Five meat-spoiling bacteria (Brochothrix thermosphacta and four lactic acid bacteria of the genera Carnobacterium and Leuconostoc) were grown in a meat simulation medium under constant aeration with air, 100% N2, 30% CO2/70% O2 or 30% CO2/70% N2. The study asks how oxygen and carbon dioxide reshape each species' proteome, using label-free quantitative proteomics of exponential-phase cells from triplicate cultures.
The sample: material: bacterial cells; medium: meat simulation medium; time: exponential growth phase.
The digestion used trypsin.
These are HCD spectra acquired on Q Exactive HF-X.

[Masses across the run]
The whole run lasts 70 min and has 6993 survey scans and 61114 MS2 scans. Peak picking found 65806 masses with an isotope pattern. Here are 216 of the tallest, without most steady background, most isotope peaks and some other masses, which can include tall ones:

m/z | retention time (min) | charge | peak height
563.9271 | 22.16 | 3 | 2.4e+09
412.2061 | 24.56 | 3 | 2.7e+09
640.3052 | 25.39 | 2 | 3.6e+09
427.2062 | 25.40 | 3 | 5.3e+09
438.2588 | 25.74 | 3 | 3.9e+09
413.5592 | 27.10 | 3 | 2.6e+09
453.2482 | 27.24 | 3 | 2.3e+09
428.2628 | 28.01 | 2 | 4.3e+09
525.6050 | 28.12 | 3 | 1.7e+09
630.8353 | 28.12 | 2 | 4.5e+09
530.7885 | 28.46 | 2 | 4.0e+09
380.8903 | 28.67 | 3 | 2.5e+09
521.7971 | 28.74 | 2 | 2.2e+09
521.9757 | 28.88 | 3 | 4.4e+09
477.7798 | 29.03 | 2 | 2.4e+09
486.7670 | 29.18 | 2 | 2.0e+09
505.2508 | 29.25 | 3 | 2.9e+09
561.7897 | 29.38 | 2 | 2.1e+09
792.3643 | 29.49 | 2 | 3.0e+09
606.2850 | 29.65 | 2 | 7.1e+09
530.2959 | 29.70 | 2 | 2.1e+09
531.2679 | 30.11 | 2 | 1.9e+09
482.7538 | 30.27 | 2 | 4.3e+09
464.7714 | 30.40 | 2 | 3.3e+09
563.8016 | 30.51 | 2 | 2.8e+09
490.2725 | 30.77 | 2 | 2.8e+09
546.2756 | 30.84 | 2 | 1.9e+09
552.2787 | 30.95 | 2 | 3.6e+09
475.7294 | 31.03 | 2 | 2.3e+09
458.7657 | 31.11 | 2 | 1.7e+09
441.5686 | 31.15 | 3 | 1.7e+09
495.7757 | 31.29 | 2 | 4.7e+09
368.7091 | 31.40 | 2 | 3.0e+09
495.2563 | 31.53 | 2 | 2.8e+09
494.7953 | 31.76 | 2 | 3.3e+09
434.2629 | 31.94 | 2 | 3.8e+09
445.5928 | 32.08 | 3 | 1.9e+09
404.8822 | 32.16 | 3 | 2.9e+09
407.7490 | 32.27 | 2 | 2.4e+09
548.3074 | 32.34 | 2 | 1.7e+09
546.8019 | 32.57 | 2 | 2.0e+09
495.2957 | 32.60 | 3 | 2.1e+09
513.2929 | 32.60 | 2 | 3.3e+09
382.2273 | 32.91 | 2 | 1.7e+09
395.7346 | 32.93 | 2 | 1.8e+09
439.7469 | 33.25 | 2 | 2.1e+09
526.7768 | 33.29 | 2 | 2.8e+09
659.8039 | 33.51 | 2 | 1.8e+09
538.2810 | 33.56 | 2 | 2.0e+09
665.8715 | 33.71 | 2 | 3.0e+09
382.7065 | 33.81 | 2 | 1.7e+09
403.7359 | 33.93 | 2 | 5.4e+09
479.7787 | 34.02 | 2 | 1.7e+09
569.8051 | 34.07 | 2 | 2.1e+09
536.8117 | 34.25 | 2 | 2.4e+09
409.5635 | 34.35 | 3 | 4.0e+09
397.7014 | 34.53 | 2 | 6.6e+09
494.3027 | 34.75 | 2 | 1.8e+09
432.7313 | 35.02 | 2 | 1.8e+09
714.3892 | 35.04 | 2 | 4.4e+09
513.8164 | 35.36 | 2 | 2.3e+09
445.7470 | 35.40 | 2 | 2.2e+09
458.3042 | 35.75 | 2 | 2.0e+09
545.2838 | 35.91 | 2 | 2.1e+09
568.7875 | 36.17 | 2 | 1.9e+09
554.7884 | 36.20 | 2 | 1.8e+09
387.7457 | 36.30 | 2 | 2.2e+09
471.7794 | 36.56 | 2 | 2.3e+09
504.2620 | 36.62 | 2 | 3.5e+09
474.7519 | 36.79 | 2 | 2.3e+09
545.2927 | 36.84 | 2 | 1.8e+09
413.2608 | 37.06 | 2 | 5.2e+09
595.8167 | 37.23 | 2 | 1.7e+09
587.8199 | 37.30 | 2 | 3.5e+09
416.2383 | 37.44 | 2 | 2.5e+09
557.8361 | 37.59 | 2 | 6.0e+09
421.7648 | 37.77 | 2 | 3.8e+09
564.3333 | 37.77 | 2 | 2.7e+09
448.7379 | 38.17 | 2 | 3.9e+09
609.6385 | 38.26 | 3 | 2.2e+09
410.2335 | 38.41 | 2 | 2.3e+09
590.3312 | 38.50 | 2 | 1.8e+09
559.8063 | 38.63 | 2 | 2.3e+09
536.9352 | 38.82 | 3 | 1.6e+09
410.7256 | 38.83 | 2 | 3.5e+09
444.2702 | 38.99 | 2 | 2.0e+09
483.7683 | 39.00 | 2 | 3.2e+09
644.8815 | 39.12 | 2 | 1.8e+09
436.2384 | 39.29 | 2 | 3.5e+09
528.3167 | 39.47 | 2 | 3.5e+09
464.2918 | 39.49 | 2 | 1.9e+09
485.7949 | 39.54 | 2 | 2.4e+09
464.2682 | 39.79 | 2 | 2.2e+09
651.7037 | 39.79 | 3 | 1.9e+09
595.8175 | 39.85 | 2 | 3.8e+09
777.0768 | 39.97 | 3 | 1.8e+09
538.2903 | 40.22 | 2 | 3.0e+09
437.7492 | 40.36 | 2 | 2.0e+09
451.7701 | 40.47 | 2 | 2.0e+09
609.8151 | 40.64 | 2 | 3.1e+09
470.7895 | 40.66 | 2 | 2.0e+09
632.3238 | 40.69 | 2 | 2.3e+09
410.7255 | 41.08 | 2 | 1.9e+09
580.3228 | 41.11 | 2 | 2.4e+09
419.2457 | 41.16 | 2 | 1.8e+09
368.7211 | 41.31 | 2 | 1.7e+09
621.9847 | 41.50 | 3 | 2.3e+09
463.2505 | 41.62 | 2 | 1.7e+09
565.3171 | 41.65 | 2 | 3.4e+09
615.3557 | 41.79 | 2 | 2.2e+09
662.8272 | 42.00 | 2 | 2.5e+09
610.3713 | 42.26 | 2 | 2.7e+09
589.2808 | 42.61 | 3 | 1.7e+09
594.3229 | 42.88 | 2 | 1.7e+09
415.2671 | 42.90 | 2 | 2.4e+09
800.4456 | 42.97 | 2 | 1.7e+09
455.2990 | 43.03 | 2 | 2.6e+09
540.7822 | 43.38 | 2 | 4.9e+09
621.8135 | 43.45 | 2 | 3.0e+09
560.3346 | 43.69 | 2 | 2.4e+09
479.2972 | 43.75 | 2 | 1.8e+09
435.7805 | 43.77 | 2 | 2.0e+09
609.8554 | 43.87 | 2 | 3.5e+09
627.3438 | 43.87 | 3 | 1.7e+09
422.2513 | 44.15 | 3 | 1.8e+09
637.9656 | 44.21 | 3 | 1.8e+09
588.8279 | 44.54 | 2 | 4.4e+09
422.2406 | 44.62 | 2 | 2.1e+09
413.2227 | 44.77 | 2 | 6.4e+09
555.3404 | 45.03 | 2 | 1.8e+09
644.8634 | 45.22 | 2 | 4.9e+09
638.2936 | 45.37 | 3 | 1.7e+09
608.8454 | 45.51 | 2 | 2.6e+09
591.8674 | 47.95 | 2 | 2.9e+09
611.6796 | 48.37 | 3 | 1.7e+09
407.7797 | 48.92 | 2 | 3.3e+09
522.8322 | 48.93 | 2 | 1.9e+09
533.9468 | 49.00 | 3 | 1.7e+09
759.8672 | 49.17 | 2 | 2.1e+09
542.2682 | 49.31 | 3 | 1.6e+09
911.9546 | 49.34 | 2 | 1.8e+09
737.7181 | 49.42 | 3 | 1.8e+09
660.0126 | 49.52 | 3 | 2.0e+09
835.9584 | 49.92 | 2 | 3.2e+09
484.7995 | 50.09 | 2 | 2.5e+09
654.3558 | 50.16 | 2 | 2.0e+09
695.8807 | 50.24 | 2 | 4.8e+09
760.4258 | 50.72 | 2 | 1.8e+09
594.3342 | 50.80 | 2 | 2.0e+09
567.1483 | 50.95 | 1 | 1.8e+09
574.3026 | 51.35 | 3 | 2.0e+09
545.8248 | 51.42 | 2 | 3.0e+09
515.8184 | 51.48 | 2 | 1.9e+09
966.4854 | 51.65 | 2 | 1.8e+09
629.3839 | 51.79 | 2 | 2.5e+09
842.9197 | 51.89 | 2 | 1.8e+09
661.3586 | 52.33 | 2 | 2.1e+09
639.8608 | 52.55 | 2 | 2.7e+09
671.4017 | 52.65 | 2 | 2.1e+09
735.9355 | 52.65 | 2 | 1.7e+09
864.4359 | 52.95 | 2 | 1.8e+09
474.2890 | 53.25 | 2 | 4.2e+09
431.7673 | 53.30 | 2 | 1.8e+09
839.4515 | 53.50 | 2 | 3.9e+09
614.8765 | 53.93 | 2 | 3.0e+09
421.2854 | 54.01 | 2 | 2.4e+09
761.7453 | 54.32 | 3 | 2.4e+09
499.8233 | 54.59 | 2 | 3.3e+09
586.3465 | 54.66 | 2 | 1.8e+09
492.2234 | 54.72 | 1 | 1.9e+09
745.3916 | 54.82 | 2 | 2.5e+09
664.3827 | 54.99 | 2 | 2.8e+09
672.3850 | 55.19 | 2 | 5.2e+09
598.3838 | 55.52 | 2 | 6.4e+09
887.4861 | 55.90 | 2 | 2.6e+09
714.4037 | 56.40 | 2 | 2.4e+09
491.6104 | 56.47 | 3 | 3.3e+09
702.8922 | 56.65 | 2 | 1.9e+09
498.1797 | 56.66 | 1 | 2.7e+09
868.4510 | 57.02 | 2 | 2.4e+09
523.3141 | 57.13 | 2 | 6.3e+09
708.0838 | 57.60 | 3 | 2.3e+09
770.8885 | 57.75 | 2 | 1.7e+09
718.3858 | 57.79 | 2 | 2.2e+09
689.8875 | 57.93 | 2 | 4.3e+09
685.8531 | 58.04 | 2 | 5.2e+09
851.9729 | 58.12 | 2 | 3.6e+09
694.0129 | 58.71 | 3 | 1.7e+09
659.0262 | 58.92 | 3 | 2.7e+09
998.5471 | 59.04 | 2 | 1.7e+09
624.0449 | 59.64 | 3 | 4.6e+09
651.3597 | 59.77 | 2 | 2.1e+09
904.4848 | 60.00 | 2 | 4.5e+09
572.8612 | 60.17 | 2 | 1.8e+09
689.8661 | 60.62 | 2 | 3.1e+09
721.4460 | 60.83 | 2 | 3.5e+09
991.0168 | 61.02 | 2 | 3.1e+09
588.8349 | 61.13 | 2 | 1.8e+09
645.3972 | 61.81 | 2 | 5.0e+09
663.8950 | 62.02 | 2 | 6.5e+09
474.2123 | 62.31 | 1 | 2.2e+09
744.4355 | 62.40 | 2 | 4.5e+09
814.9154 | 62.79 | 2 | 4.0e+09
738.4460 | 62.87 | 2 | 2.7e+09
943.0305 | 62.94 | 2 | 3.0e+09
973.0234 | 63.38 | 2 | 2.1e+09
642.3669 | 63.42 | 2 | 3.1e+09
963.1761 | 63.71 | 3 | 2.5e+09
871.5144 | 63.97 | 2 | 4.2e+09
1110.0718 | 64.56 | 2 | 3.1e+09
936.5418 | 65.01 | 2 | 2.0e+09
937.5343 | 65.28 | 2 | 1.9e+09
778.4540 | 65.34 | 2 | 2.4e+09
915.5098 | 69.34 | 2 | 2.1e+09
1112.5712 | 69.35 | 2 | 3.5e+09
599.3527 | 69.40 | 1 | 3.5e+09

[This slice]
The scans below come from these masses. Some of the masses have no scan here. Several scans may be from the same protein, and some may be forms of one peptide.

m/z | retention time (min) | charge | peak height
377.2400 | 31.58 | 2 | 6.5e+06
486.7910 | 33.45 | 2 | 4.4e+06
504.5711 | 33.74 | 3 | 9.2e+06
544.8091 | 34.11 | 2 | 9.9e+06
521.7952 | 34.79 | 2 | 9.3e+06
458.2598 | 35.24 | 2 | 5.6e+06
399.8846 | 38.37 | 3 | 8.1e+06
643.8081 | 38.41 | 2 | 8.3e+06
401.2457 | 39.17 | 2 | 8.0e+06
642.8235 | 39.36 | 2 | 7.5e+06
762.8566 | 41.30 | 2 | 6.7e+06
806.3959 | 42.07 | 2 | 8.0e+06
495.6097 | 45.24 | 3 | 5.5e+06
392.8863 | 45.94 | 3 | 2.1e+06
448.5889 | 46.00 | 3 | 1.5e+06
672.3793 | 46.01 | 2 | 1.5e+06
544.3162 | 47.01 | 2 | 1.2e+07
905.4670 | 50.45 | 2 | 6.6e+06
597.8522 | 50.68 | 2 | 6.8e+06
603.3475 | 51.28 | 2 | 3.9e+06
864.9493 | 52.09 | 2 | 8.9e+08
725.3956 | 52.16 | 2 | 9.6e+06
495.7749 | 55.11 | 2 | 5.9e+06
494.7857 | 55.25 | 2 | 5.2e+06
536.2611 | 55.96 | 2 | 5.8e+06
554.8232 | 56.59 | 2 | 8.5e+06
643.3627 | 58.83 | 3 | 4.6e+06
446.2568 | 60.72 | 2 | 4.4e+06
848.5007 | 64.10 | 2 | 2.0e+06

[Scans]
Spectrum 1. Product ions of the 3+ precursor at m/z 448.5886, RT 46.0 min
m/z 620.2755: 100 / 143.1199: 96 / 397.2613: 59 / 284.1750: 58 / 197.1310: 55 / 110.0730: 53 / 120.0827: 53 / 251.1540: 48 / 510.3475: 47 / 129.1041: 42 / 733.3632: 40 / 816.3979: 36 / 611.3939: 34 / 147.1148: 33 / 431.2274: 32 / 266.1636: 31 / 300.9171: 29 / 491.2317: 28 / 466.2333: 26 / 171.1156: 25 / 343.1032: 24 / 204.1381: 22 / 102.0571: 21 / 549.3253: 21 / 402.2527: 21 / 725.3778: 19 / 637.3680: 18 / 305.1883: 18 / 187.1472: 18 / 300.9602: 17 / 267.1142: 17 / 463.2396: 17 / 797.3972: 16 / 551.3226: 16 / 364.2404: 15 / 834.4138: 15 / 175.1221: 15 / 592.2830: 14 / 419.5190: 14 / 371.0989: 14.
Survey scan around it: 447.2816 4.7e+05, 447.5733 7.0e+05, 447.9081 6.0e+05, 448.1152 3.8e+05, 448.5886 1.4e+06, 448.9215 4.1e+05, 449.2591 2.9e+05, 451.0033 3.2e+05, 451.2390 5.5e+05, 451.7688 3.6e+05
Sequence: [Gln->pyro-Glu]-QLEHELTIIHK
Probability correct: 0.99
Protein: DNA polymerase III subunit alpha (CKN69_10565, A0A7Z8CY54)
Matched peaks: 102.0571 Imm-E, 110.0730 Imm-H, 129.1041 y1-H2O, 147.1148 y1, 197.1310 a2, 251.1540 IH internal, 266.1636 y2-H2O, 267.1142 EH internal, 284.1750 y2, 364.2404 IIH internal, 397.2613 y3, 463.2396 a4, 491.2317 b4, 510.3475 y4, 592.2830 a5, 611.3939 y5, 620.2755 b5, 733.3632 b6, 816.3979 b7-H2O, 834.4138 b7

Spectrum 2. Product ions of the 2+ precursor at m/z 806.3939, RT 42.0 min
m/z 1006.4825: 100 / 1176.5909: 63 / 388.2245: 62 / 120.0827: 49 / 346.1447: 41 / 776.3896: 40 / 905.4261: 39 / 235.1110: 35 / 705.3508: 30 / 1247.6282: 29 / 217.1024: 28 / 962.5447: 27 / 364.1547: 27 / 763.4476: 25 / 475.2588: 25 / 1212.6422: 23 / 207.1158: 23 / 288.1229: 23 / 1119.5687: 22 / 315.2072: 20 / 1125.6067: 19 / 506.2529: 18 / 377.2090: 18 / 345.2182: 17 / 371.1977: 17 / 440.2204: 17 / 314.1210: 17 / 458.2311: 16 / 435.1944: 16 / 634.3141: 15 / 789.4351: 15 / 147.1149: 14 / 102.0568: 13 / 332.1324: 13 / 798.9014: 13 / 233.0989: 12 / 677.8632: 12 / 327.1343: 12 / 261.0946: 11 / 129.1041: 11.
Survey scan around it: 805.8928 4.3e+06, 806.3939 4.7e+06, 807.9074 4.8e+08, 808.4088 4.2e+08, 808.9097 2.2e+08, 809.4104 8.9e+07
Sequence: FSEAGLTEAAQETEK with an M+1 precursor
Probability correct: 0.99
Protein: DNA polymerase III subunit alpha (CKN69_10565, A0A7Z8CY54)
Matched peaks: 102.0568 Imm-E, 120.0827 Imm-F, 129.1041 y1-H2O, 147.1149 y1, 207.1158 a2, 217.1024 b2-H2O, 235.1110 b2, 288.1229 SEA internal, 346.1447 b3-H2O, 364.1547 b3, 371.1977 EAGL internal, 377.2090 y3, 435.1944 b4, 506.2529 y4, 634.3141 y5, 705.3508 y6, 776.3896 y7, 905.4261 y8, 1006.4825 y9, 1119.5687 y10, 1176.5909 y11, 1247.6282 y12

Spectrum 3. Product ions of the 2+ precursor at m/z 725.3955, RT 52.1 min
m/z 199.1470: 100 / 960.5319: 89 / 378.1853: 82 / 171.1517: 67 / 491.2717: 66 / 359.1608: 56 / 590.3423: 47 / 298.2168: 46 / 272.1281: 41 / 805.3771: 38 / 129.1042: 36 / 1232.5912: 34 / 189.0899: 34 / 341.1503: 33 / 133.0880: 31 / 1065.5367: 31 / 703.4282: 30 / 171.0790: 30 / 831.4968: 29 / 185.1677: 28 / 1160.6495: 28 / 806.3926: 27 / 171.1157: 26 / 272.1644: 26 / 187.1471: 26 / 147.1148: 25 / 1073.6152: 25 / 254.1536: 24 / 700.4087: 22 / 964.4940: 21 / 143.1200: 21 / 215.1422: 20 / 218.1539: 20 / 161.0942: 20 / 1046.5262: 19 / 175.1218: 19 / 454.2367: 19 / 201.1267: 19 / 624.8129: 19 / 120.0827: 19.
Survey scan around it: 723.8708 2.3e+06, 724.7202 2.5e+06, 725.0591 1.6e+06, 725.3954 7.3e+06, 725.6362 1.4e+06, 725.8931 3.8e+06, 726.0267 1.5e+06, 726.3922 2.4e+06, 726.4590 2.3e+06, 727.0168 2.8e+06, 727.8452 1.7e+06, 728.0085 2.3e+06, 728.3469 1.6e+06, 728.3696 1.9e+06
Sequence: STTSIEQLVIC[Carbamidomethyl]AK
Probability correct: 0.99
Protein: DNA polymerase III subunit alpha (CKN69_10565, A0A7Z8CY54)
Matched peaks: 129.1042 y1-H2O, 147.1148 y1, 161.0942 a2, 171.0790 b2-H2O, 189.0899 b2, 201.1267 y2-NH3, 218.1539 y2, 272.1281 b3-H2O, 359.1608 b4-H2O, 378.1853 y3, 491.2717 y4, 590.3423 y5, 703.4282 y6, 960.5319 y8, 1073.6152 y9, 1160.6495 y10

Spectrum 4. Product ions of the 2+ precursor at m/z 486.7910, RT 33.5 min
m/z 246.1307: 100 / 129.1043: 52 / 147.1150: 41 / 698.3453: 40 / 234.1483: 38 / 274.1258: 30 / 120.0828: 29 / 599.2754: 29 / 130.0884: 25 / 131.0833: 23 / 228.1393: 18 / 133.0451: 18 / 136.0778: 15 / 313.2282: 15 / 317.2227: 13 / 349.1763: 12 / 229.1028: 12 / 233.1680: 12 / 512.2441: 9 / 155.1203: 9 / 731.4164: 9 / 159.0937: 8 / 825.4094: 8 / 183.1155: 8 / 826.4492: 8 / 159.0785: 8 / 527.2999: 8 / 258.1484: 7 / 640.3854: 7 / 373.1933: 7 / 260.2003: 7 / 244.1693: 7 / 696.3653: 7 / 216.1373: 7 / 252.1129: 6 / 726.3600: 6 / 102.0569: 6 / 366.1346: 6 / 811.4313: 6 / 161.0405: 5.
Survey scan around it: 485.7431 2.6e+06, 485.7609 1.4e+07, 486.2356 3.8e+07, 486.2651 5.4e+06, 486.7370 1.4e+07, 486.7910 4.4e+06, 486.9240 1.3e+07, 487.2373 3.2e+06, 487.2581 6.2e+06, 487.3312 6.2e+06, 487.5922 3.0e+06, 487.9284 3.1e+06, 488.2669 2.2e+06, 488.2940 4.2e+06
Sequence: LRQEIWK
Probability correct: 0.45
Runners-up: another sequence or form 0.55
Protein: Glucohydrolase (CKN69_04520, A0A7Z8D096), if the peptide is right
Matched peaks: 130.0884 y1-NH3, 147.1150 y1, 159.0937 Imm-W, 527.2999 b4, 640.3854 b5, 826.4492 b6

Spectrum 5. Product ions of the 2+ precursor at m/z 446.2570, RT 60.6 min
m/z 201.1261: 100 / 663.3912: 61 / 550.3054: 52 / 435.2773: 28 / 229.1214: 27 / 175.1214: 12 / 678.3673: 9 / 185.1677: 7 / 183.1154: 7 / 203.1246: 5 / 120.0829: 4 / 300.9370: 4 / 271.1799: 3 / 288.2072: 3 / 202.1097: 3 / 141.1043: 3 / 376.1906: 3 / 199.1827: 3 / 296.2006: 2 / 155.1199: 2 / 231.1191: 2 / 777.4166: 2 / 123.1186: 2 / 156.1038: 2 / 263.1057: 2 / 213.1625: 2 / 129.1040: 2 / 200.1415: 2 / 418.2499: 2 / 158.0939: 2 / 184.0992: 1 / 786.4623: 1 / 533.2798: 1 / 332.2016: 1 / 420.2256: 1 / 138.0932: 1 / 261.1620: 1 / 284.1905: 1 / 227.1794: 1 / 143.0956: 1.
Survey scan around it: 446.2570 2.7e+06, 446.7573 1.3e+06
Sequence: DLIDFLR
Probability correct: 0.95
Protein: DNA polymerase III subunit alpha (CKN69_10565, A0A7Z8CY54)
Matched peaks: 120.0829 Imm-F, 158.0939 y1-NH3, 175.1214 y1, 199.1827 LI-CO internal, 201.1261 a2, 227.1794 LI internal, 229.1214 b2, 261.1620 FL internal, 263.1057 DF internal, 271.1799 y2-NH3, 288.2072 y2, 332.2016 y5²⁺, 376.1906 IDF internal, 418.2499 y3-NH3, 435.2773 y3, 533.2798 y4-NH3, 550.3054 y4, 663.3912 y5

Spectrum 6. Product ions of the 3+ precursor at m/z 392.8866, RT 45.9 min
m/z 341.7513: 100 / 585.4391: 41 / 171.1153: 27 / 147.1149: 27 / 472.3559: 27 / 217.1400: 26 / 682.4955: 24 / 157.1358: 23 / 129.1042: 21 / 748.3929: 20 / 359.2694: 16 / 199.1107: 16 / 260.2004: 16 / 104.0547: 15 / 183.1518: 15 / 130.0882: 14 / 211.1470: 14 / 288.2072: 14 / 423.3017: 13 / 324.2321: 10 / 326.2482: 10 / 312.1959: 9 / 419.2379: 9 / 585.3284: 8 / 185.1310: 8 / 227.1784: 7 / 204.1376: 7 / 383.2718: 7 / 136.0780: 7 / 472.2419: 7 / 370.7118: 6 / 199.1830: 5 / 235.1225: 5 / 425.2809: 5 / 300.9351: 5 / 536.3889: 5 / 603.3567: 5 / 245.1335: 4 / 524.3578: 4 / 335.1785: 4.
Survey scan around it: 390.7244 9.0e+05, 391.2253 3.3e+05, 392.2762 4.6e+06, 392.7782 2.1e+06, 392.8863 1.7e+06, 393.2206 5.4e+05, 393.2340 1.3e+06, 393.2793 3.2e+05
Sequence: MLAIYLHGMK
Probability correct: 0.99
Protein: Glucohydrolase (CKN69_04520, A0A7Z8D096)
Matched peaks: 104.0547 Imm-M, 129.1042 y1-H2O, 130.0882 y1-NH3, 136.0780 Imm-Y, 147.1149 y1, 217.1400 a2, 245.1335 b2, 335.1785 y3, 472.2419 y4, 585.3284 y5, 748.3929 y6
Further peaks fit a co-eluting peptide: TPLIVLK/2 at m/z 392.28, with 199.1107 b2, 260.2004 y2, 312.1959 b3, 359.2694 y3, 425.2809 b4, 472.3559 y4, 585.4391 y5, 682.4955 y6

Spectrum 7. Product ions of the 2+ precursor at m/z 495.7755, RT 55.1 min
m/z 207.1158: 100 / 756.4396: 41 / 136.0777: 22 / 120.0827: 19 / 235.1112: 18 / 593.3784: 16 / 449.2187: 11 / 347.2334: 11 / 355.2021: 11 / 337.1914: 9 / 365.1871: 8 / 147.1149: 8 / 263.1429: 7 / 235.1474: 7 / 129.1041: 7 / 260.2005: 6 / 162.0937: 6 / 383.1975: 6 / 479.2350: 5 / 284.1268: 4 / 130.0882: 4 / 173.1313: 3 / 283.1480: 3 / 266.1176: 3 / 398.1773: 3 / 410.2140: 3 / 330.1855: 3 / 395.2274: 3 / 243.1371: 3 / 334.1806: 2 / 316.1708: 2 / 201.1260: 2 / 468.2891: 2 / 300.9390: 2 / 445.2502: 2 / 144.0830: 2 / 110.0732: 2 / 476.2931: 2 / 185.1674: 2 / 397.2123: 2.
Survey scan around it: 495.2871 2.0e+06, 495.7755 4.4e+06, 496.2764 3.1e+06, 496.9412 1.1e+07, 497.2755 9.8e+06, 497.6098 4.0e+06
Sequence: SFYVFSLK
Probability correct: 0.98
Protein: DNA polymerase III subunit alpha (CKN69_10565, A0A7Z8CY54)
Matched peaks: 120.0827 Imm-F, 129.1041 y1-H2O, 130.0882 y1-NH3, 136.0777 Imm-Y, 147.1149 y1, 173.1313 SL-CO internal, 201.1260 SL internal, 207.1158 a2, 235.1112 b2, 235.1474 YV-CO internal, 260.2005 y2, 263.1429 YV internal, 316.1708 VFS-H2O internal, 334.1806 VFS internal, 347.2334 y3, 398.1773 b3, 410.2140 FYV internal, 476.2931 y4-H2O, 479.2350 b4-H2O, 593.3784 y5, 756.4396 y6

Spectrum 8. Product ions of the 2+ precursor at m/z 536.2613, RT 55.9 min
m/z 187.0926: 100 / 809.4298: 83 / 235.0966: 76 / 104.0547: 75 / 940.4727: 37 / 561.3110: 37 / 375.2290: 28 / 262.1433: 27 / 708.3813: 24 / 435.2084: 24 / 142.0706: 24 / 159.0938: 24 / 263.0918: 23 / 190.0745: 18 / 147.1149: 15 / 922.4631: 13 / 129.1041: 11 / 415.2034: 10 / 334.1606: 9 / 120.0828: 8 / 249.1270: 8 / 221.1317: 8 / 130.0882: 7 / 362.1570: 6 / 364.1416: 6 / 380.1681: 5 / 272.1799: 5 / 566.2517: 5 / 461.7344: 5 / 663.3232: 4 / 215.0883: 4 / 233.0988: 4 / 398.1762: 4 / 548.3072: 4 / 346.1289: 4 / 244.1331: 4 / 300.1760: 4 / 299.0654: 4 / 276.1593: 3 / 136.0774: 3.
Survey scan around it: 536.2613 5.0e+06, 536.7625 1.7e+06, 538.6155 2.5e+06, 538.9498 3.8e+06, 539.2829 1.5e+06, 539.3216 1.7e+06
Sequence: MMTFWLDK
Probability correct: 0.99
Protein: Glucohydrolase (CKN69_04520, A0A7Z8D096)
Matched peaks: 104.0547 Imm-M, 120.0828 Imm-F, 129.1041 y1-H2O, 130.0882 y1-NH3, 147.1149 y1, 159.0938 Imm-W, 215.0883 MT-H2O internal, 221.1317 TF-CO internal, 233.0988 MT internal, 235.0966 a2, 244.1331 y2-H2O, 249.1270 TF internal, 262.1433 y2, 263.0918 b2, 272.1799 WL-CO internal, 300.1760 WL internal, 334.1606 FW internal, 346.1289 b3-H2O, 362.1570 MTF-H2O internal, 364.1416 b3, 375.2290 y3, 380.1681 MTF internal, 415.2034 WLD internal, 435.2084 TFW internal, 461.7344 y7-H2O²⁺, 561.3110 y4, 566.2517 MTFW internal, 708.3813 y5, 809.4298 y6, 922.4631 y7-H2O, 940.4727 y7

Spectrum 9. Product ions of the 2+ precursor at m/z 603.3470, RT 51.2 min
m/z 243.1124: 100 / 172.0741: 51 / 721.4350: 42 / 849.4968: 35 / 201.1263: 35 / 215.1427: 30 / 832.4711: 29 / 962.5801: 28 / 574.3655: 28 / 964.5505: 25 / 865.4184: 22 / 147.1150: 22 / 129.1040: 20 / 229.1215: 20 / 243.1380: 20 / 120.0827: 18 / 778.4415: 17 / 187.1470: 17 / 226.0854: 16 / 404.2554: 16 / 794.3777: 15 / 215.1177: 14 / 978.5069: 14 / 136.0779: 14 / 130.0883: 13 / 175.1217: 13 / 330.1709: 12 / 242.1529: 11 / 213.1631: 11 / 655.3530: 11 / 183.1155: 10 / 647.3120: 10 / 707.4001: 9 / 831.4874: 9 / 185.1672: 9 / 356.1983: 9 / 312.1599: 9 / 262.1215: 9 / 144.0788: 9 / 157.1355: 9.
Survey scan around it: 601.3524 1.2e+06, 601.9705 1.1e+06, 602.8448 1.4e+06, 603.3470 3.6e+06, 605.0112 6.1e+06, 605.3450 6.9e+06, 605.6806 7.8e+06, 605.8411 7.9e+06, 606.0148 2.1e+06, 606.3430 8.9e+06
Sequence: NGAIQFGLGSIK with an M+1 precursor
Probability correct: 0.99
Protein: DNA polymerase III subunit alpha (CKN69_10565, A0A7Z8CY54)
Matched peaks: 120.0827 Imm-F, 129.1040 y1-H2O, 130.0883 y1-NH3, 144.0788 a2, 147.1150 y1, 172.0741 b2, 183.1155 SI-H2O internal, 201.1263 SI internal, 215.1177 a3, 226.0854 b3-NH3, 242.1529 IQ internal, 243.1124 b3, 356.1983 b4, 404.2554 y4, 574.3655 y6, 721.4350 y7, 831.4874 y8-H2O, 832.4711 y8-NH3, 849.4968 y8, 962.5801 y9

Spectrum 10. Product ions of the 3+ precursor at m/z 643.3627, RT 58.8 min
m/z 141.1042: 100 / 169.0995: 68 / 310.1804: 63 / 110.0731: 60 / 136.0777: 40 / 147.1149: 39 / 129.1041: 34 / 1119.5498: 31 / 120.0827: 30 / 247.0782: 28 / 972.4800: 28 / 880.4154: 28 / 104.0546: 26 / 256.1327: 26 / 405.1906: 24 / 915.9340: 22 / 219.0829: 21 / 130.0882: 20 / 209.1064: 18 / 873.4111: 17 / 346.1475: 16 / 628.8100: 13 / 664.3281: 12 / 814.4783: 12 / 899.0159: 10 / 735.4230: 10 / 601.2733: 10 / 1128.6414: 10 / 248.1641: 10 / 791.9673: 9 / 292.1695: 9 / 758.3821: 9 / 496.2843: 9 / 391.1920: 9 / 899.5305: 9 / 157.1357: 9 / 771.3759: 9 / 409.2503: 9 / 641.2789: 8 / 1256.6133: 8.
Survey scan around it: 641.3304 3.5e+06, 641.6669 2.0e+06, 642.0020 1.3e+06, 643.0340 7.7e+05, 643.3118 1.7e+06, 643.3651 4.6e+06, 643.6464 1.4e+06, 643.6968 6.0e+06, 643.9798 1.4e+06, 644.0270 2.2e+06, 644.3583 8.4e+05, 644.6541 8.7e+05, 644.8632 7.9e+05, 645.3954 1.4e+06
Sequence: MDVIDLIGKEPENLITK
Probability correct: 0.99
Protein: Glucohydrolase (CKN69_04520, A0A7Z8D096)
Matched peaks: 104.0546 Imm-M, 129.1041 y1-H2O, 130.0882 y1-NH3, 147.1149 y1, 219.0829 a2, 247.0782 b2, 248.1641 y2, 346.1475 b3, 735.4230 y13²⁺, 791.9673 y14²⁺, 814.4783 y7, 899.0159 y16²⁺, 1128.6414 y10

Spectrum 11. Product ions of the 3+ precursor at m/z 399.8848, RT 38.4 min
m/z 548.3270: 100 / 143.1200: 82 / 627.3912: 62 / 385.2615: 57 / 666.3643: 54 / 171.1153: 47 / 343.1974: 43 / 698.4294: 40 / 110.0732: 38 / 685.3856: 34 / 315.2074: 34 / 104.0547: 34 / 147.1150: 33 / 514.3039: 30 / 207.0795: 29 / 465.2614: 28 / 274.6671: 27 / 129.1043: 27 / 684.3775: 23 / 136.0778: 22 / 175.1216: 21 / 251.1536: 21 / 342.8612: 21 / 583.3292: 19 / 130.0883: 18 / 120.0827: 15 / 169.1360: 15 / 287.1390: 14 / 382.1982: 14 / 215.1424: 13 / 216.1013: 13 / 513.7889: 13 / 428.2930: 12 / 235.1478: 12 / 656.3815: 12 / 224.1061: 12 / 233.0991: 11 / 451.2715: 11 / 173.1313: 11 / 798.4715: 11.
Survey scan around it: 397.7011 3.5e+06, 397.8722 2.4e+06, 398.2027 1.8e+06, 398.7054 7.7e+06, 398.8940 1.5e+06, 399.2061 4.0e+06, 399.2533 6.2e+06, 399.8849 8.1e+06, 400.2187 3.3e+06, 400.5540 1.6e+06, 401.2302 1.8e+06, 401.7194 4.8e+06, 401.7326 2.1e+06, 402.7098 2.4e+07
Sequence: NGPMLHPYLR
Probability correct: 0.99
Protein: Glucohydrolase (CKN69_04520, A0A7Z8D096)
Matched peaks: 104.0547 Imm-M, 110.0732 Imm-H, 136.0778 Imm-Y, 175.1216 y1, 274.6671 y4²⁺, 342.8612 y8³⁺, 343.1974 y5²⁺, 382.1982 MLH internal, 451.2715 y3, 465.2614 y7²⁺, 513.7889 y8²⁺, 548.3270 y4, 685.3856 y5, 798.4715 y6

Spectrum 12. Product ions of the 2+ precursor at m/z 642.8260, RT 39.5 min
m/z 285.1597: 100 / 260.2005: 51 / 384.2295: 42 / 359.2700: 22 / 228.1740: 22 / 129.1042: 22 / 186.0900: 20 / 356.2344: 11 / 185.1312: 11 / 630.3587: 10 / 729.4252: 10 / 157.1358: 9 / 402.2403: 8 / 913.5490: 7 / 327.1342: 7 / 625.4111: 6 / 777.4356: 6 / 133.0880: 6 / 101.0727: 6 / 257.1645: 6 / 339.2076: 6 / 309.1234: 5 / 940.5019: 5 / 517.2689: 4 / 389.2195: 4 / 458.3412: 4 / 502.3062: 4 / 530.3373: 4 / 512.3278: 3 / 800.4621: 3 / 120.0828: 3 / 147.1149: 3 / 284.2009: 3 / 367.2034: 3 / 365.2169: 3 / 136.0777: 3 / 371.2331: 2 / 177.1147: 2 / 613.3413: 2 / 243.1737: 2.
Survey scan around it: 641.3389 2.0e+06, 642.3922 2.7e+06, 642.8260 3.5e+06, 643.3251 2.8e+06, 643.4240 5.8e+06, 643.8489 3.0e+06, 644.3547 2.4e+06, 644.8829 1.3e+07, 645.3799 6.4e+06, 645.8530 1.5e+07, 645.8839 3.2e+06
Sequence: ESQYFQLNQK
Probability correct: 0.90
Protein: Glucohydrolase (CKN69_04520, A0A7Z8D096)
Matched peaks: 101.0727 Imm-Q, 120.0828 Imm-F, 129.1042 y1-H2O, 136.0777 Imm-Y, 147.1149 y1, 257.1645 y2-H2O, 327.1342 b3-H2O, 389.2195 y3, 502.3062 y4, 613.3413 y5-NH3, 777.4356 y6, 940.5019 y7

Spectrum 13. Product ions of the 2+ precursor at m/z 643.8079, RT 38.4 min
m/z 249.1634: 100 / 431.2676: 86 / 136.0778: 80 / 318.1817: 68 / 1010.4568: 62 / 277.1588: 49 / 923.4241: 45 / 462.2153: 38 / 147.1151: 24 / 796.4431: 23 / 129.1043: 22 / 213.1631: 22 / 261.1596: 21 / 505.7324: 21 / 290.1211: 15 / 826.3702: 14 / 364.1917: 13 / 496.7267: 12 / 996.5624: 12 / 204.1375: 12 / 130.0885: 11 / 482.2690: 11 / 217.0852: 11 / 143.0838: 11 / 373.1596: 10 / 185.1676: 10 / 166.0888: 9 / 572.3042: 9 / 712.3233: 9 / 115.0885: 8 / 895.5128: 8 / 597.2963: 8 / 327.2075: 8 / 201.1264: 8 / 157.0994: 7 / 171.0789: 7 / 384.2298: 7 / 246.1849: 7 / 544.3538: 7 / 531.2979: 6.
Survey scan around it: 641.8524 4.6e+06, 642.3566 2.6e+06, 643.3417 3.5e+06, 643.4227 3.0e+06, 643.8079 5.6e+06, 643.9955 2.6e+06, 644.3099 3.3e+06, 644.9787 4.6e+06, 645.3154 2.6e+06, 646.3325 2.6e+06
Sequence: YLSPNDDFSTK
Probability correct: 0.99
Protein: DNA polymerase III subunit alpha (CKN69_10565, A0A7Z8CY54)
Matched peaks: 129.1043 y1-H2O, 130.0885 y1-NH3, 136.0778 Imm-Y, 147.1151 y1, 201.1264 LS internal, 249.1634 a2, 277.1588 b2, 364.1917 b3, 462.2153 y8²⁺, 482.2690 y4, 496.7267 y9-H2O²⁺, 505.7324 y9²⁺, 597.2963 y5, 712.3233 y6, 826.3702 y7, 923.4241 y8, 1010.4568 y9

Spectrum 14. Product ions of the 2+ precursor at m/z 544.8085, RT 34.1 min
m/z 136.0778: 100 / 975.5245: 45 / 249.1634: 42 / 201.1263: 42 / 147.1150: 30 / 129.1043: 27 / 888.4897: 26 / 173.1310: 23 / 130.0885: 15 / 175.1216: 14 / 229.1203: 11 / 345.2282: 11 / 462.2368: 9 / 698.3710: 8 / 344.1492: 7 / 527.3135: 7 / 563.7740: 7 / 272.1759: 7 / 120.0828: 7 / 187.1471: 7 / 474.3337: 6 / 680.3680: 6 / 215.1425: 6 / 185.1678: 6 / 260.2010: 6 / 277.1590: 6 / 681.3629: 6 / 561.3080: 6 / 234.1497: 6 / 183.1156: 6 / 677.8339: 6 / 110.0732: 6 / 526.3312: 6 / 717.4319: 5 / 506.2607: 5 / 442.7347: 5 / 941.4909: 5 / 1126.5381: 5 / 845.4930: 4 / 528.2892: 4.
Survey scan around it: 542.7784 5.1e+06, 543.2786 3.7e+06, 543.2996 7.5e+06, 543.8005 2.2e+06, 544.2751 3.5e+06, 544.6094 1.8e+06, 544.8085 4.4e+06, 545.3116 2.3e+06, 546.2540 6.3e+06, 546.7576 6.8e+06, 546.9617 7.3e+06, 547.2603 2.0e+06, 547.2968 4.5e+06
Sequence: ISGNNETLIK
Probability correct: 0.99
Protein: DNA polymerase III subunit alpha (CKN69_10565, A0A7Z8CY54)
Matched peaks: 129.1043 y1-H2O, 130.0885 y1-NH3, 147.1150 y1, 173.1310 a2, 183.1156 b2-H2O, 201.1263 b2, 260.2010 y2, 474.3337 y4, 888.4897 y8, 975.5245 y9
Further peaks fit a co-eluting peptide: YLDIDANQHVNNSK/3 at m/z 544.27, with 234.1497 y2, 277.1590 b2, 462.2368 y4, 561.3080 y5, 698.3710 y6, 1126.5381 y10

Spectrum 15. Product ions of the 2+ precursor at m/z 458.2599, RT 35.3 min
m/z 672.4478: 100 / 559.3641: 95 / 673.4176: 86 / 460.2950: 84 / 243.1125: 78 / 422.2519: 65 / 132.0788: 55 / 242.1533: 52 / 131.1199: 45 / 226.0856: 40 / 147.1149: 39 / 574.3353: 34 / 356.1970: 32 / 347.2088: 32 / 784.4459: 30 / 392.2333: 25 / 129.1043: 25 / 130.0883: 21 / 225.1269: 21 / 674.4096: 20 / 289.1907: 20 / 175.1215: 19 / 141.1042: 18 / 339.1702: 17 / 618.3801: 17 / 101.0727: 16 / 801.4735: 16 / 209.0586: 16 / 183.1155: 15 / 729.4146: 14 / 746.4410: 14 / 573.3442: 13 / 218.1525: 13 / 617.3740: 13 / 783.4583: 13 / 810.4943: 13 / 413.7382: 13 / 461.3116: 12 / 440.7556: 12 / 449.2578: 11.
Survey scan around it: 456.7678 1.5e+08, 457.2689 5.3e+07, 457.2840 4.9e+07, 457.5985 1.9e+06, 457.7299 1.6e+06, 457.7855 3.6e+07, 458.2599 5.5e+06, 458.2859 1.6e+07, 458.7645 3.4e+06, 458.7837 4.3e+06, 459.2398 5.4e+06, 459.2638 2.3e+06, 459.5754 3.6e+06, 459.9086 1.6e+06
Sequence: unidentified

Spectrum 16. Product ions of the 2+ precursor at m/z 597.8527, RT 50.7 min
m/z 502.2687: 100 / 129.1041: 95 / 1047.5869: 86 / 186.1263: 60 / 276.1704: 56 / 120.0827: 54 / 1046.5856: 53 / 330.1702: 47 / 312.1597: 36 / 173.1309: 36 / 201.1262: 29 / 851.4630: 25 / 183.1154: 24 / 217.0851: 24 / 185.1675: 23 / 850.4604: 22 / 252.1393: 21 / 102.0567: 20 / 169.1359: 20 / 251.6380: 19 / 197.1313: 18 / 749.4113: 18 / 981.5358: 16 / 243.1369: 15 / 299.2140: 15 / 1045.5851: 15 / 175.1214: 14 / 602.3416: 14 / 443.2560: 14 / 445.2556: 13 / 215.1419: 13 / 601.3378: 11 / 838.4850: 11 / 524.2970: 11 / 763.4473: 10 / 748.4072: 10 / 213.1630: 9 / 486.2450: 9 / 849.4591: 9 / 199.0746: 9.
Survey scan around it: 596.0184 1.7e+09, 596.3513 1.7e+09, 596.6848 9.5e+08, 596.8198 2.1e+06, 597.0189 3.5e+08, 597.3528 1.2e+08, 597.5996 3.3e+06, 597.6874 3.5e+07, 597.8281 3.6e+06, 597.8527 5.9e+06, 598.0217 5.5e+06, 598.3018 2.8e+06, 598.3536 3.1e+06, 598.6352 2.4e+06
Sequence: no confident match

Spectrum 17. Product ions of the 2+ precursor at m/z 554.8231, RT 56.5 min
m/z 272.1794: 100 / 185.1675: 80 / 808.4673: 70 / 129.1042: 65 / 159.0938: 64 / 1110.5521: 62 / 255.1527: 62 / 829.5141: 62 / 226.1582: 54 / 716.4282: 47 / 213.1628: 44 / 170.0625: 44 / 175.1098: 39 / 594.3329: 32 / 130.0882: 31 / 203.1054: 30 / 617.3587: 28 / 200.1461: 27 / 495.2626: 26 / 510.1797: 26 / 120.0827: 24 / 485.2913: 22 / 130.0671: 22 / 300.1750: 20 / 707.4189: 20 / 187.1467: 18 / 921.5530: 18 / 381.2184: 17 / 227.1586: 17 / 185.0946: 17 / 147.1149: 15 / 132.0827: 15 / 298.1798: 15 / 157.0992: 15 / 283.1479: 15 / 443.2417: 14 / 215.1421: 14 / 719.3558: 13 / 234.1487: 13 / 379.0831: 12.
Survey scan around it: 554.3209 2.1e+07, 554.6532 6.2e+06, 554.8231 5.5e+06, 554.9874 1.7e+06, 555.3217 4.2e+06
Sequence: WLTIVNFSK with an M+1 precursor
Probability correct: 0.99
Protein: Glucohydrolase (CKN69_04520, A0A7Z8D096)
Matched peaks: 120.0827 Imm-F, 129.1042 y1-H2O, 130.0882 y1-NH3, 147.1149 y1, 159.0938 Imm-W, 234.1487 y2, 272.1794 a2, 300.1750 b2, 381.2184 y3, 495.2626 y4, 594.3329 y5, 707.4189 y6, 808.4673 y7, 921.5530 y8

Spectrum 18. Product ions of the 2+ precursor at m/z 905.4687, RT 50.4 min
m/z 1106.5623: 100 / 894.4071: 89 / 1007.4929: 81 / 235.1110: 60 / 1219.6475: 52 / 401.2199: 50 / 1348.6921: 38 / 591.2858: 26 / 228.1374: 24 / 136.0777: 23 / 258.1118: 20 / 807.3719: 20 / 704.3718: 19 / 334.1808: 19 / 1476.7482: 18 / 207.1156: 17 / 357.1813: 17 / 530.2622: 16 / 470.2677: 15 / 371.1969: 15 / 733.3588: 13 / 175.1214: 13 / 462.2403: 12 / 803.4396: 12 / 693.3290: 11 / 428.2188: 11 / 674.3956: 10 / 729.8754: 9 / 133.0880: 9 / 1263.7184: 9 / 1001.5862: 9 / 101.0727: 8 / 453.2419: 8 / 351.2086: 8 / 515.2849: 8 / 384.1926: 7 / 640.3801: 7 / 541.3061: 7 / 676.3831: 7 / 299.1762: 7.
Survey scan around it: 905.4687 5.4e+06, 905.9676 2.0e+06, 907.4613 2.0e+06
Sequence: YAVQEIVISNYEPER
Probability correct: 0.99
Protein: Glucohydrolase (CKN69_04520, A0A7Z8D096)
Matched peaks: 101.0727 Imm-Q, 136.0777 Imm-Y, 175.1214 y1, 207.1156 a2, 228.1374 VQ internal, 235.1110 b2, 258.1118 QE internal, 299.1762 AVQ internal, 334.1808 b3, 357.1813 VQE internal, 371.1969 QEI internal, 384.1926 y3-NH3, 401.2199 y3, 428.2188 AVQE internal, 462.2403 b4, 470.2677 VQEI internal, 530.2622 y4, 591.2858 b5, 693.3290 y5, 704.3718 b6, 729.8754 y12-H2O²⁺, 803.4396 b7, 807.3719 y6, 894.4071 y7, 1007.4929 y8, 1106.5623 y9, 1219.6475 y10, 1348.6921 y11, 1476.7482 y12

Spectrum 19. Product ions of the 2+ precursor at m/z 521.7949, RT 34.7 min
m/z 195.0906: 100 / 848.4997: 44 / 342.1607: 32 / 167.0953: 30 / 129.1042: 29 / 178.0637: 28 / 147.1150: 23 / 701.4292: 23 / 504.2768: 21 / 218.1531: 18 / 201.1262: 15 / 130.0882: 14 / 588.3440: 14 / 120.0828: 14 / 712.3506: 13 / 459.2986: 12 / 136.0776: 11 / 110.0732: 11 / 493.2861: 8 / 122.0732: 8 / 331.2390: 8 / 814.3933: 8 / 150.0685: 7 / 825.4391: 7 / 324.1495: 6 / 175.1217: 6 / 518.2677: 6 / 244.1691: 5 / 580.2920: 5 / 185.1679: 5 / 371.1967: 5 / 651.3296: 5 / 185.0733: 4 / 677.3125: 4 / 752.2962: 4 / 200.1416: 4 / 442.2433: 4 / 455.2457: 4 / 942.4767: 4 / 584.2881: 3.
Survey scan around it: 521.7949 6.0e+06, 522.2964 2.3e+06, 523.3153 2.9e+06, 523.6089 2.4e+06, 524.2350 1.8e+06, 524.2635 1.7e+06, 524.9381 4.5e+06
Sequence: GHFIEGALAK
Probability correct: 0.99
Protein: DNA polymerase III subunit alpha (CKN69_10565, A0A7Z8CY54)
Matched peaks: 110.0732 Imm-H, 120.0828 Imm-F, 129.1042 y1-H2O, 130.0882 y1-NH3, 147.1150 y1, 167.0953 a2, 195.0906 b2, 200.1416 y2-H2O, 201.1262 y2-NH3, 218.1531 y2, 324.1495 b3-H2O, 331.2390 y3, 342.1607 b3, 371.1967 IEGA internal, 455.2457 b4, 459.2986 y5, 493.2861 y9²⁺, 584.2881 b5, 588.3440 y6, 701.4292 y7, 712.3506 b7, 825.4391 b8, 848.4997 y8

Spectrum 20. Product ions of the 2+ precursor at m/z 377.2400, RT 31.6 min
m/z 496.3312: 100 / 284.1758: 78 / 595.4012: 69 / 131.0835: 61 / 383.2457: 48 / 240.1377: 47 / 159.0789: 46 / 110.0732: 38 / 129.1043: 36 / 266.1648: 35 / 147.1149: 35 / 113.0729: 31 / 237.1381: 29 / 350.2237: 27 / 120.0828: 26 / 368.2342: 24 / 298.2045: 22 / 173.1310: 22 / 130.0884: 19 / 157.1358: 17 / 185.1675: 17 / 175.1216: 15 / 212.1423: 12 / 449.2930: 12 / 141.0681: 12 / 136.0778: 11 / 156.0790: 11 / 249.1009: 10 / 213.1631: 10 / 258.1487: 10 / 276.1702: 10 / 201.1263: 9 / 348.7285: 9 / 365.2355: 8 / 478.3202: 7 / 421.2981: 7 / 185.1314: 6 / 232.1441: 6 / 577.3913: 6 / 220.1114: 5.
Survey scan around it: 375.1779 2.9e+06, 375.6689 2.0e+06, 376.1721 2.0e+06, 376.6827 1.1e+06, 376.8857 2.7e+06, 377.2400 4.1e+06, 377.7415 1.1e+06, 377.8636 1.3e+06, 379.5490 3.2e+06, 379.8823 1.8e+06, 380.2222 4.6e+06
Sequence: TVLVHGK
Probability correct: 0.75
Runners-up: another sequence or form 0.25
Protein: Tyrosine recombinase XerC (codV, A0A1D2LY77, Brochothrix thermosphacta), if the peptide is right
Matched peaks: 110.0732 Imm-H, 130.0884 y1-NH3, 147.1149 y1, 173.1310 a2, 201.1263 b2, 368.2342 parent-H2O²⁺

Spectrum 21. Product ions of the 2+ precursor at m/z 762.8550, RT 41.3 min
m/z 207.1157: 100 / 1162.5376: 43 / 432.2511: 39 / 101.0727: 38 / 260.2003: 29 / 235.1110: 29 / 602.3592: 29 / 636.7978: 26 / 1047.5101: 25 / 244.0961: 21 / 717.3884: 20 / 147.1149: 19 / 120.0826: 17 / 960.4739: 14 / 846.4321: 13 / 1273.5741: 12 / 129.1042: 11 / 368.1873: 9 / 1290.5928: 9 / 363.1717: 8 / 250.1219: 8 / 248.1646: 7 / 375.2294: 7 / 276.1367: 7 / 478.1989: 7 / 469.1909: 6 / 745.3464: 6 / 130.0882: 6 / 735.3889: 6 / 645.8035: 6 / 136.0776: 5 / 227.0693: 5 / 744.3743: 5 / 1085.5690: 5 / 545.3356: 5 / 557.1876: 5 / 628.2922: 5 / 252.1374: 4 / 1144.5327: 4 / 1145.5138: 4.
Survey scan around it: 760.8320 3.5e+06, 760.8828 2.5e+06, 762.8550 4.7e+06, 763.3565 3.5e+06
Sequence: SFQDSNEDGIGDLK
Probability correct: 0.50
Runners-up: SFQDSNEDGIGDIK 0.50
Protein: Glucohydrolase (CKN69_04520, A0A7Z8D096)
Matched peaks (best match): 101.0727 Imm-Q, 120.0826 Imm-F, 129.1042 y1-H2O, 130.0882 y1-NH3, 147.1149 y1, 207.1157 a2, 235.1110 b2, 244.0961 QD internal, 260.2003 y2, 276.1367 FQ internal, 363.1717 b3, 375.2294 y3, 432.2511 y4, 478.1989 b4, 545.3356 y5, 602.3592 y6, 636.7978 y12-H2O²⁺, 645.8035 y12²⁺, 717.3884 y7, 846.4321 y8, 960.4739 y9, 1047.5101 y10, 1144.5327 y11-H2O, 1145.5138 y11-NH3, 1162.5376 y11, 1273.5741 y12-NH3, 1290.5928 y12

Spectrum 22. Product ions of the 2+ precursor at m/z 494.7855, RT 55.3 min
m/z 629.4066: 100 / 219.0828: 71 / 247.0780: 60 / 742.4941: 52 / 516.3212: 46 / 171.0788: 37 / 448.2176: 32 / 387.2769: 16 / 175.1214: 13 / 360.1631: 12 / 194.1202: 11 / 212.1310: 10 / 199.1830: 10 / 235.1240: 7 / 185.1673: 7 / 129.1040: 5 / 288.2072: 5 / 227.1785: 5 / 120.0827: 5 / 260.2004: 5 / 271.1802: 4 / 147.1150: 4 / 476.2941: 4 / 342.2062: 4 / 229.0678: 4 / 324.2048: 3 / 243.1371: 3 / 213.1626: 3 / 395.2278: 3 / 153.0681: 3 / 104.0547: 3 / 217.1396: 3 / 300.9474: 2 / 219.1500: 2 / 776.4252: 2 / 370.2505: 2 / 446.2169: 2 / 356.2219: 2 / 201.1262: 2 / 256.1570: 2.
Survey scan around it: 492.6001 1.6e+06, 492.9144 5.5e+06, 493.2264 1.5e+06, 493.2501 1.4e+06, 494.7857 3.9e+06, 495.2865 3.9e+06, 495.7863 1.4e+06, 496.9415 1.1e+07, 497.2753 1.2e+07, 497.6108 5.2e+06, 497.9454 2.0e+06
Sequence: DMILEVIR
Probability correct: 0.99
Protein: DNA polymerase III subunit alpha (CKN69_10565, A0A7Z8CY54)
Matched peaks: 104.0547 Imm-M, 175.1214 y1, 185.1673 VI-CO internal, 199.1830 IL-CO internal, 213.1626 VI internal, 219.0828 a2, 227.1785 IL internal, 229.0678 b2-H2O, 243.1371 LE internal, 247.0780 b2, 271.1802 y2-NH3, 288.2072 y2, 342.2062 LEV internal, 356.2219 ILE internal, 360.1631 b3, 370.2505 y3-NH3, 387.2769 y3, 516.3212 y4, 629.4066 y5, 742.4941 y6

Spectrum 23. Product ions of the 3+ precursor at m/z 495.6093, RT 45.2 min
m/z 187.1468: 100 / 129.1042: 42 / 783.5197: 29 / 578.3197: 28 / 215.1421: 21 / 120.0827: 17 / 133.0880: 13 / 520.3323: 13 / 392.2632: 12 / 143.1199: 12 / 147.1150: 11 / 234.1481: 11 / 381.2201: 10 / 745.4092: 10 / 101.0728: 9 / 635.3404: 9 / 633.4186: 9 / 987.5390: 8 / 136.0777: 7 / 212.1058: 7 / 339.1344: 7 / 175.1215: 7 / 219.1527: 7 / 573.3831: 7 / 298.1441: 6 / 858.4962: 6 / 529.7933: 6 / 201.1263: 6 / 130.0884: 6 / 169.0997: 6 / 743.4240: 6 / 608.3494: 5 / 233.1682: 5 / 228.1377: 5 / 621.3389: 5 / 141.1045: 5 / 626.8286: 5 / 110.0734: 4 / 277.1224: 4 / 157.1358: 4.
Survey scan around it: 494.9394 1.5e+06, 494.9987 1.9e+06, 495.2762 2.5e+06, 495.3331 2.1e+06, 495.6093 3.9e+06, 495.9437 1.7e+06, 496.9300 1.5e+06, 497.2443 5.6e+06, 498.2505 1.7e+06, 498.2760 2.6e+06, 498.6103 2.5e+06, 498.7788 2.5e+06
Sequence: TLNPAELHQVFSK with an M+1 precursor
Probability correct: 0.99
Protein: Glucohydrolase (CKN69_04520, A0A7Z8D096)
Matched peaks: 101.0728 Imm-Q, 110.0734 Imm-H, 120.0827 Imm-F, 129.1042 y1-H2O, 130.0884 y1-NH3, 141.1045 PA-CO internal, 147.1150 y1, 169.0997 PA internal, 187.1468 a2, 212.1058 NP internal, 215.1421 b2, 228.1377 LN internal, 234.1481 y2, 298.1441 PAE internal, 381.2201 y3, 529.7933 y9²⁺, 578.3197 y10²⁺, 608.3494 y5, 626.8286 y11-NH3²⁺, 635.3404 y11²⁺, 745.4092 y6, 858.4962 y7, 987.5390 y8

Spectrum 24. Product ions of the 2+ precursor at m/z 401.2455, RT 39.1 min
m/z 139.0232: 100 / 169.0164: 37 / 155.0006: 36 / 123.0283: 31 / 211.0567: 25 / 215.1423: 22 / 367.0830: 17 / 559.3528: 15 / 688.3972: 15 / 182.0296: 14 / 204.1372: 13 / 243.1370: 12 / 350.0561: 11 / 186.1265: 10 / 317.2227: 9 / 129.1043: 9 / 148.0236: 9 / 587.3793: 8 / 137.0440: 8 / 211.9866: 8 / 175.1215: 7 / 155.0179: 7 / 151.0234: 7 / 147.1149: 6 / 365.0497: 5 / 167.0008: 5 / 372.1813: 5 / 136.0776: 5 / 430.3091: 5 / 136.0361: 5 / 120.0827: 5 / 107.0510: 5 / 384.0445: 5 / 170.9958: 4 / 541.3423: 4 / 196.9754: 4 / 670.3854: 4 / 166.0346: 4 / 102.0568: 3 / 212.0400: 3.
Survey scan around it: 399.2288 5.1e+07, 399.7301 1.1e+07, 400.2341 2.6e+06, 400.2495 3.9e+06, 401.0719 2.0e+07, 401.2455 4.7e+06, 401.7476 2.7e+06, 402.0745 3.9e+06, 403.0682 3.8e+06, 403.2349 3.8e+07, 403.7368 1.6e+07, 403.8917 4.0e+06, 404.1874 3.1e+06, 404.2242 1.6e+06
Sequence: LEELLGK
Probability correct: 0.99
Protein: DNA polymerase III subunit alpha (CKN69_10565, A0A7Z8CY54)
Matched peaks: 102.0568 Imm-E, 129.1043 y1-H2O, 147.1149 y1, 186.1265 y2-H2O, 204.1372 y2, 215.1423 a2, 243.1370 b2, 317.2227 y3, 372.1813 b3, 430.3091 y4, 541.3423 y5-H2O, 559.3528 y5, 670.3854 y6-H2O, 688.3972 y6

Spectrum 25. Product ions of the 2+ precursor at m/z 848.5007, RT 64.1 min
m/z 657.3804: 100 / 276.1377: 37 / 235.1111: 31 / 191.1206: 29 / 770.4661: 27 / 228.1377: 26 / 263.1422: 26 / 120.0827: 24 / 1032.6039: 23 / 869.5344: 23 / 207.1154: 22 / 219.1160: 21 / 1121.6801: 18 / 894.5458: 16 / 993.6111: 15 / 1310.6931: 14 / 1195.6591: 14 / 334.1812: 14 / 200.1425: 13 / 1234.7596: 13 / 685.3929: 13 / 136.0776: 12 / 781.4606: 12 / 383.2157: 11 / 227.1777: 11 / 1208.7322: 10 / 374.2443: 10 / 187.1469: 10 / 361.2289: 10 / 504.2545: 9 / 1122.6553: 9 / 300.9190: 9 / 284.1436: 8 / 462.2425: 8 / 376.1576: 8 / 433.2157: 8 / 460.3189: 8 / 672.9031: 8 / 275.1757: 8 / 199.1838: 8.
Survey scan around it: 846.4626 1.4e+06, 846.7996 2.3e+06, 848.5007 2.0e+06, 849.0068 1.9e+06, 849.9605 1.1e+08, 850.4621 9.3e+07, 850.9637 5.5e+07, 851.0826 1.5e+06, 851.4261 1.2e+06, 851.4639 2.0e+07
Sequence: SFVQLQVISAYSLLK
Probability correct: 0.99
Protein: DNA polymerase III subunit alpha (CKN69_10565, A0A7Z8CY54)
Matched peaks: 120.0827 Imm-F, 136.0776 Imm-Y, 207.1154 a2, 235.1111 b2, 334.1812 b3, 460.3189 y4, 462.2425 b4, 672.9031 y12-H2O²⁺, 781.4606 y7, 894.5458 y8, 993.6111 y9, 1121.6801 y10, 1234.7596 y11

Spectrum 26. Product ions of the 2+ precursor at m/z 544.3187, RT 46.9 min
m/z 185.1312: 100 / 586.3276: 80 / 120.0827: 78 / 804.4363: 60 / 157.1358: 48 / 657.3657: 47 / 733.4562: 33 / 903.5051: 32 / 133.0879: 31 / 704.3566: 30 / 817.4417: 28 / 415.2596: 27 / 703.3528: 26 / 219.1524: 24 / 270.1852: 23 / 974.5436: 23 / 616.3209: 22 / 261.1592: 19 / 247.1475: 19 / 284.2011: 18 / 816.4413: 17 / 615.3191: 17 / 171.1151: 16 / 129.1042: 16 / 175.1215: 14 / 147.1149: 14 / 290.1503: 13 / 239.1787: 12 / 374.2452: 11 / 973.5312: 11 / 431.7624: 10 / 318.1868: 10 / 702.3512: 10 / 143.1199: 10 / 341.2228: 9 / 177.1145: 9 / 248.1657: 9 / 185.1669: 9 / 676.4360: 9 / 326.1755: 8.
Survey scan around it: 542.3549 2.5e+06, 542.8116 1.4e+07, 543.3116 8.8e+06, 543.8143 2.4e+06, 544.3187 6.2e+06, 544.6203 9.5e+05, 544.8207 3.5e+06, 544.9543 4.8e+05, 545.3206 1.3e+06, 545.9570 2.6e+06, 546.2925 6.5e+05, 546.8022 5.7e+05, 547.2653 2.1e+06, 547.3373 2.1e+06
Sequence: IAVFAPDINK
Probability correct: 0.99
Protein: DNA polymerase III subunit alpha (CKN69_10565, A0A7Z8CY54)
Matched peaks: 120.0827 Imm-F, 129.1042 y1-H2O, 143.1199 AV-CO internal, 147.1149 y1, 157.1358 a2, 171.1151 AV internal, 185.1312 b2, 219.1524 VF-CO internal, 247.1475 VF internal, 261.1592 y2, 284.2011 b3, 318.1868 AVF internal, 326.1755 PDI internal, 374.2452 y3, 586.3276 y5, 657.3657 y6, 804.4363 y7, 903.5051 y8, 974.5436 y9

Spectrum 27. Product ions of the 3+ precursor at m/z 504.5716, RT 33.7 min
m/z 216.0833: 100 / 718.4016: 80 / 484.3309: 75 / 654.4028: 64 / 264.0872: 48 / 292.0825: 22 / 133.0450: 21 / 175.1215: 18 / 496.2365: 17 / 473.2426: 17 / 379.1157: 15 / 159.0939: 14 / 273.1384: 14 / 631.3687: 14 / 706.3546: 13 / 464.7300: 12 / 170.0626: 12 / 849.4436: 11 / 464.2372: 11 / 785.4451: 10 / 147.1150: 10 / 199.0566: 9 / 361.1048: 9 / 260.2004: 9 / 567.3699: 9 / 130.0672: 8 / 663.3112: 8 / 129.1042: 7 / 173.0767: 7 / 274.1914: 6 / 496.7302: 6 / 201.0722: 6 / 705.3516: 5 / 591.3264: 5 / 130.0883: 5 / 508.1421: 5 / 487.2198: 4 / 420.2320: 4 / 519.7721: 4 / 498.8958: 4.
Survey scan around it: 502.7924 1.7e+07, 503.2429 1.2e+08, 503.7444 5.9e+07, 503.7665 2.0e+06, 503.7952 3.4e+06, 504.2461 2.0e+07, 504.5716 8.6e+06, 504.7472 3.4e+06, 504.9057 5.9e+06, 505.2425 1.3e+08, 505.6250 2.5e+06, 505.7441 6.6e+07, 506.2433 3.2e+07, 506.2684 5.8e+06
Sequence: WGDDGEYRVESAK
Probability correct: 0.90
Protein: Glucohydrolase (CKN69_04520, A0A7Z8D096)
Matched peaks: 130.0883 y1-NH3, 147.1150 y1, 159.0939 Imm-W, 498.8958 parent-NH3³⁺, 519.7721 y9²⁺, 663.3112 y12²⁺

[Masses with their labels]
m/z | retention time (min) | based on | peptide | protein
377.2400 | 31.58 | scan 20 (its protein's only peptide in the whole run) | TVLVHGK (uncertain) | codV, if the peptide is right (rests on one peptide)
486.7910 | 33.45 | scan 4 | LRQEIWK (only a guess) | Glucohydrolase (A0A7Z8D096), if the peptide is right
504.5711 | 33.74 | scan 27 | WGDDGEYRVESAK | Glucohydrolase (A0A7Z8D096)
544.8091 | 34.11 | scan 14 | ISGNNETLIK | DNA polymerase III subunit alpha (A0A7Z8CY54)
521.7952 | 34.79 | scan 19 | GHFIEGALAK | DNA polymerase III subunit alpha (A0A7Z8CY54)
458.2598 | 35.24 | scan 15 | no label | -
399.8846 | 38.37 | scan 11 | NGPMLHPYLR | Glucohydrolase (A0A7Z8D096)
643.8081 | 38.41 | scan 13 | YLSPNDDFSTK | DNA polymerase III subunit alpha (A0A7Z8CY54)
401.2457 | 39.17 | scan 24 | LEELLGK | DNA polymerase III subunit alpha (A0A7Z8CY54)
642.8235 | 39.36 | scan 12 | ESQYFQLNQK | Glucohydrolase (A0A7Z8D096)
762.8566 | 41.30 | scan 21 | SFQDSNEDGIGDLK (I or L uncertain) | Glucohydrolase (A0A7Z8D096)
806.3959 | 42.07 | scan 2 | FSEAGLTEAAQETEK with an M+1 precursor | DNA polymerase III subunit alpha (A0A7Z8CY54)
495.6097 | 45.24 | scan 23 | TLNPAELHQVFSK with an M+1 precursor | Glucohydrolase (A0A7Z8D096)
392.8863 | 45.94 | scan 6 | MLAIYLHGMK | Glucohydrolase (A0A7Z8D096)
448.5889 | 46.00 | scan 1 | [Gln->pyro-Glu]-QLEHELTIIHK | DNA polymerase III subunit alpha (A0A7Z8CY54)
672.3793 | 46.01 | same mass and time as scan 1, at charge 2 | [Gln->pyro-Glu]-QLEHELTIIHK | DNA polymerase III subunit alpha (A0A7Z8CY54)
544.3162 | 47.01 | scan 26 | IAVFAPDINK | DNA polymerase III subunit alpha (A0A7Z8CY54)
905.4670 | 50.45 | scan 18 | YAVQEIVISNYEPER | Glucohydrolase (A0A7Z8D096)
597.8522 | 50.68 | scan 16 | no label | -
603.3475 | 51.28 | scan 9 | NGAIQFGLGSIK with an M+1 precursor | DNA polymerase III subunit alpha (A0A7Z8CY54)
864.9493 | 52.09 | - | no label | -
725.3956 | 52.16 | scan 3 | STTSIEQLVIC[Carbamidomethyl]AK | DNA polymerase III subunit alpha (A0A7Z8CY54)
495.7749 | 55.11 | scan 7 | SFYVFSLK | DNA polymerase III subunit alpha (A0A7Z8CY54)
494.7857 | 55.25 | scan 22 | DMILEVIR | DNA polymerase III subunit alpha (A0A7Z8CY54)
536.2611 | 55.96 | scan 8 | MMTFWLDK | Glucohydrolase (A0A7Z8D096)
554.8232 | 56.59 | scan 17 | WLTIVNFSK with an M+1 precursor | Glucohydrolase (A0A7Z8D096)
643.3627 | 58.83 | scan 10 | MDVIDLIGKEPENLITK | Glucohydrolase (A0A7Z8D096)
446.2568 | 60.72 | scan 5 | DLIDFLR | DNA polymerase III subunit alpha (A0A7Z8CY54)
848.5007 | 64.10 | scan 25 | SFVQLQVISAYSLLK | DNA polymerase III subunit alpha (A0A7Z8CY54)

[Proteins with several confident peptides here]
- Scans 1, 2, 3, 5, 7, 9, 13, 14, 19, 22, 24, 25 and 26: 13 peptides of DNA polymerase III subunit alpha (CKN69_10565, A0A7Z8CY54). These scans cover residues 2-29, 197-207, 241-255, 308-318, 697-706, 781-810, 815-822, 832-838, 882-891 and 1098-1104 of its 1113 residues.
- Scans 6, 8, 10, 11, 12, 17, 18, 21, 23 and 27: 10 peptides of Glucohydrolase (CKN69_04520, A0A7Z8D096). These scans cover residues 18-31, 179-186, 193-219, 280-292, 319-341 and 485-518 of its 536 residues. Scan 4 may belong here too.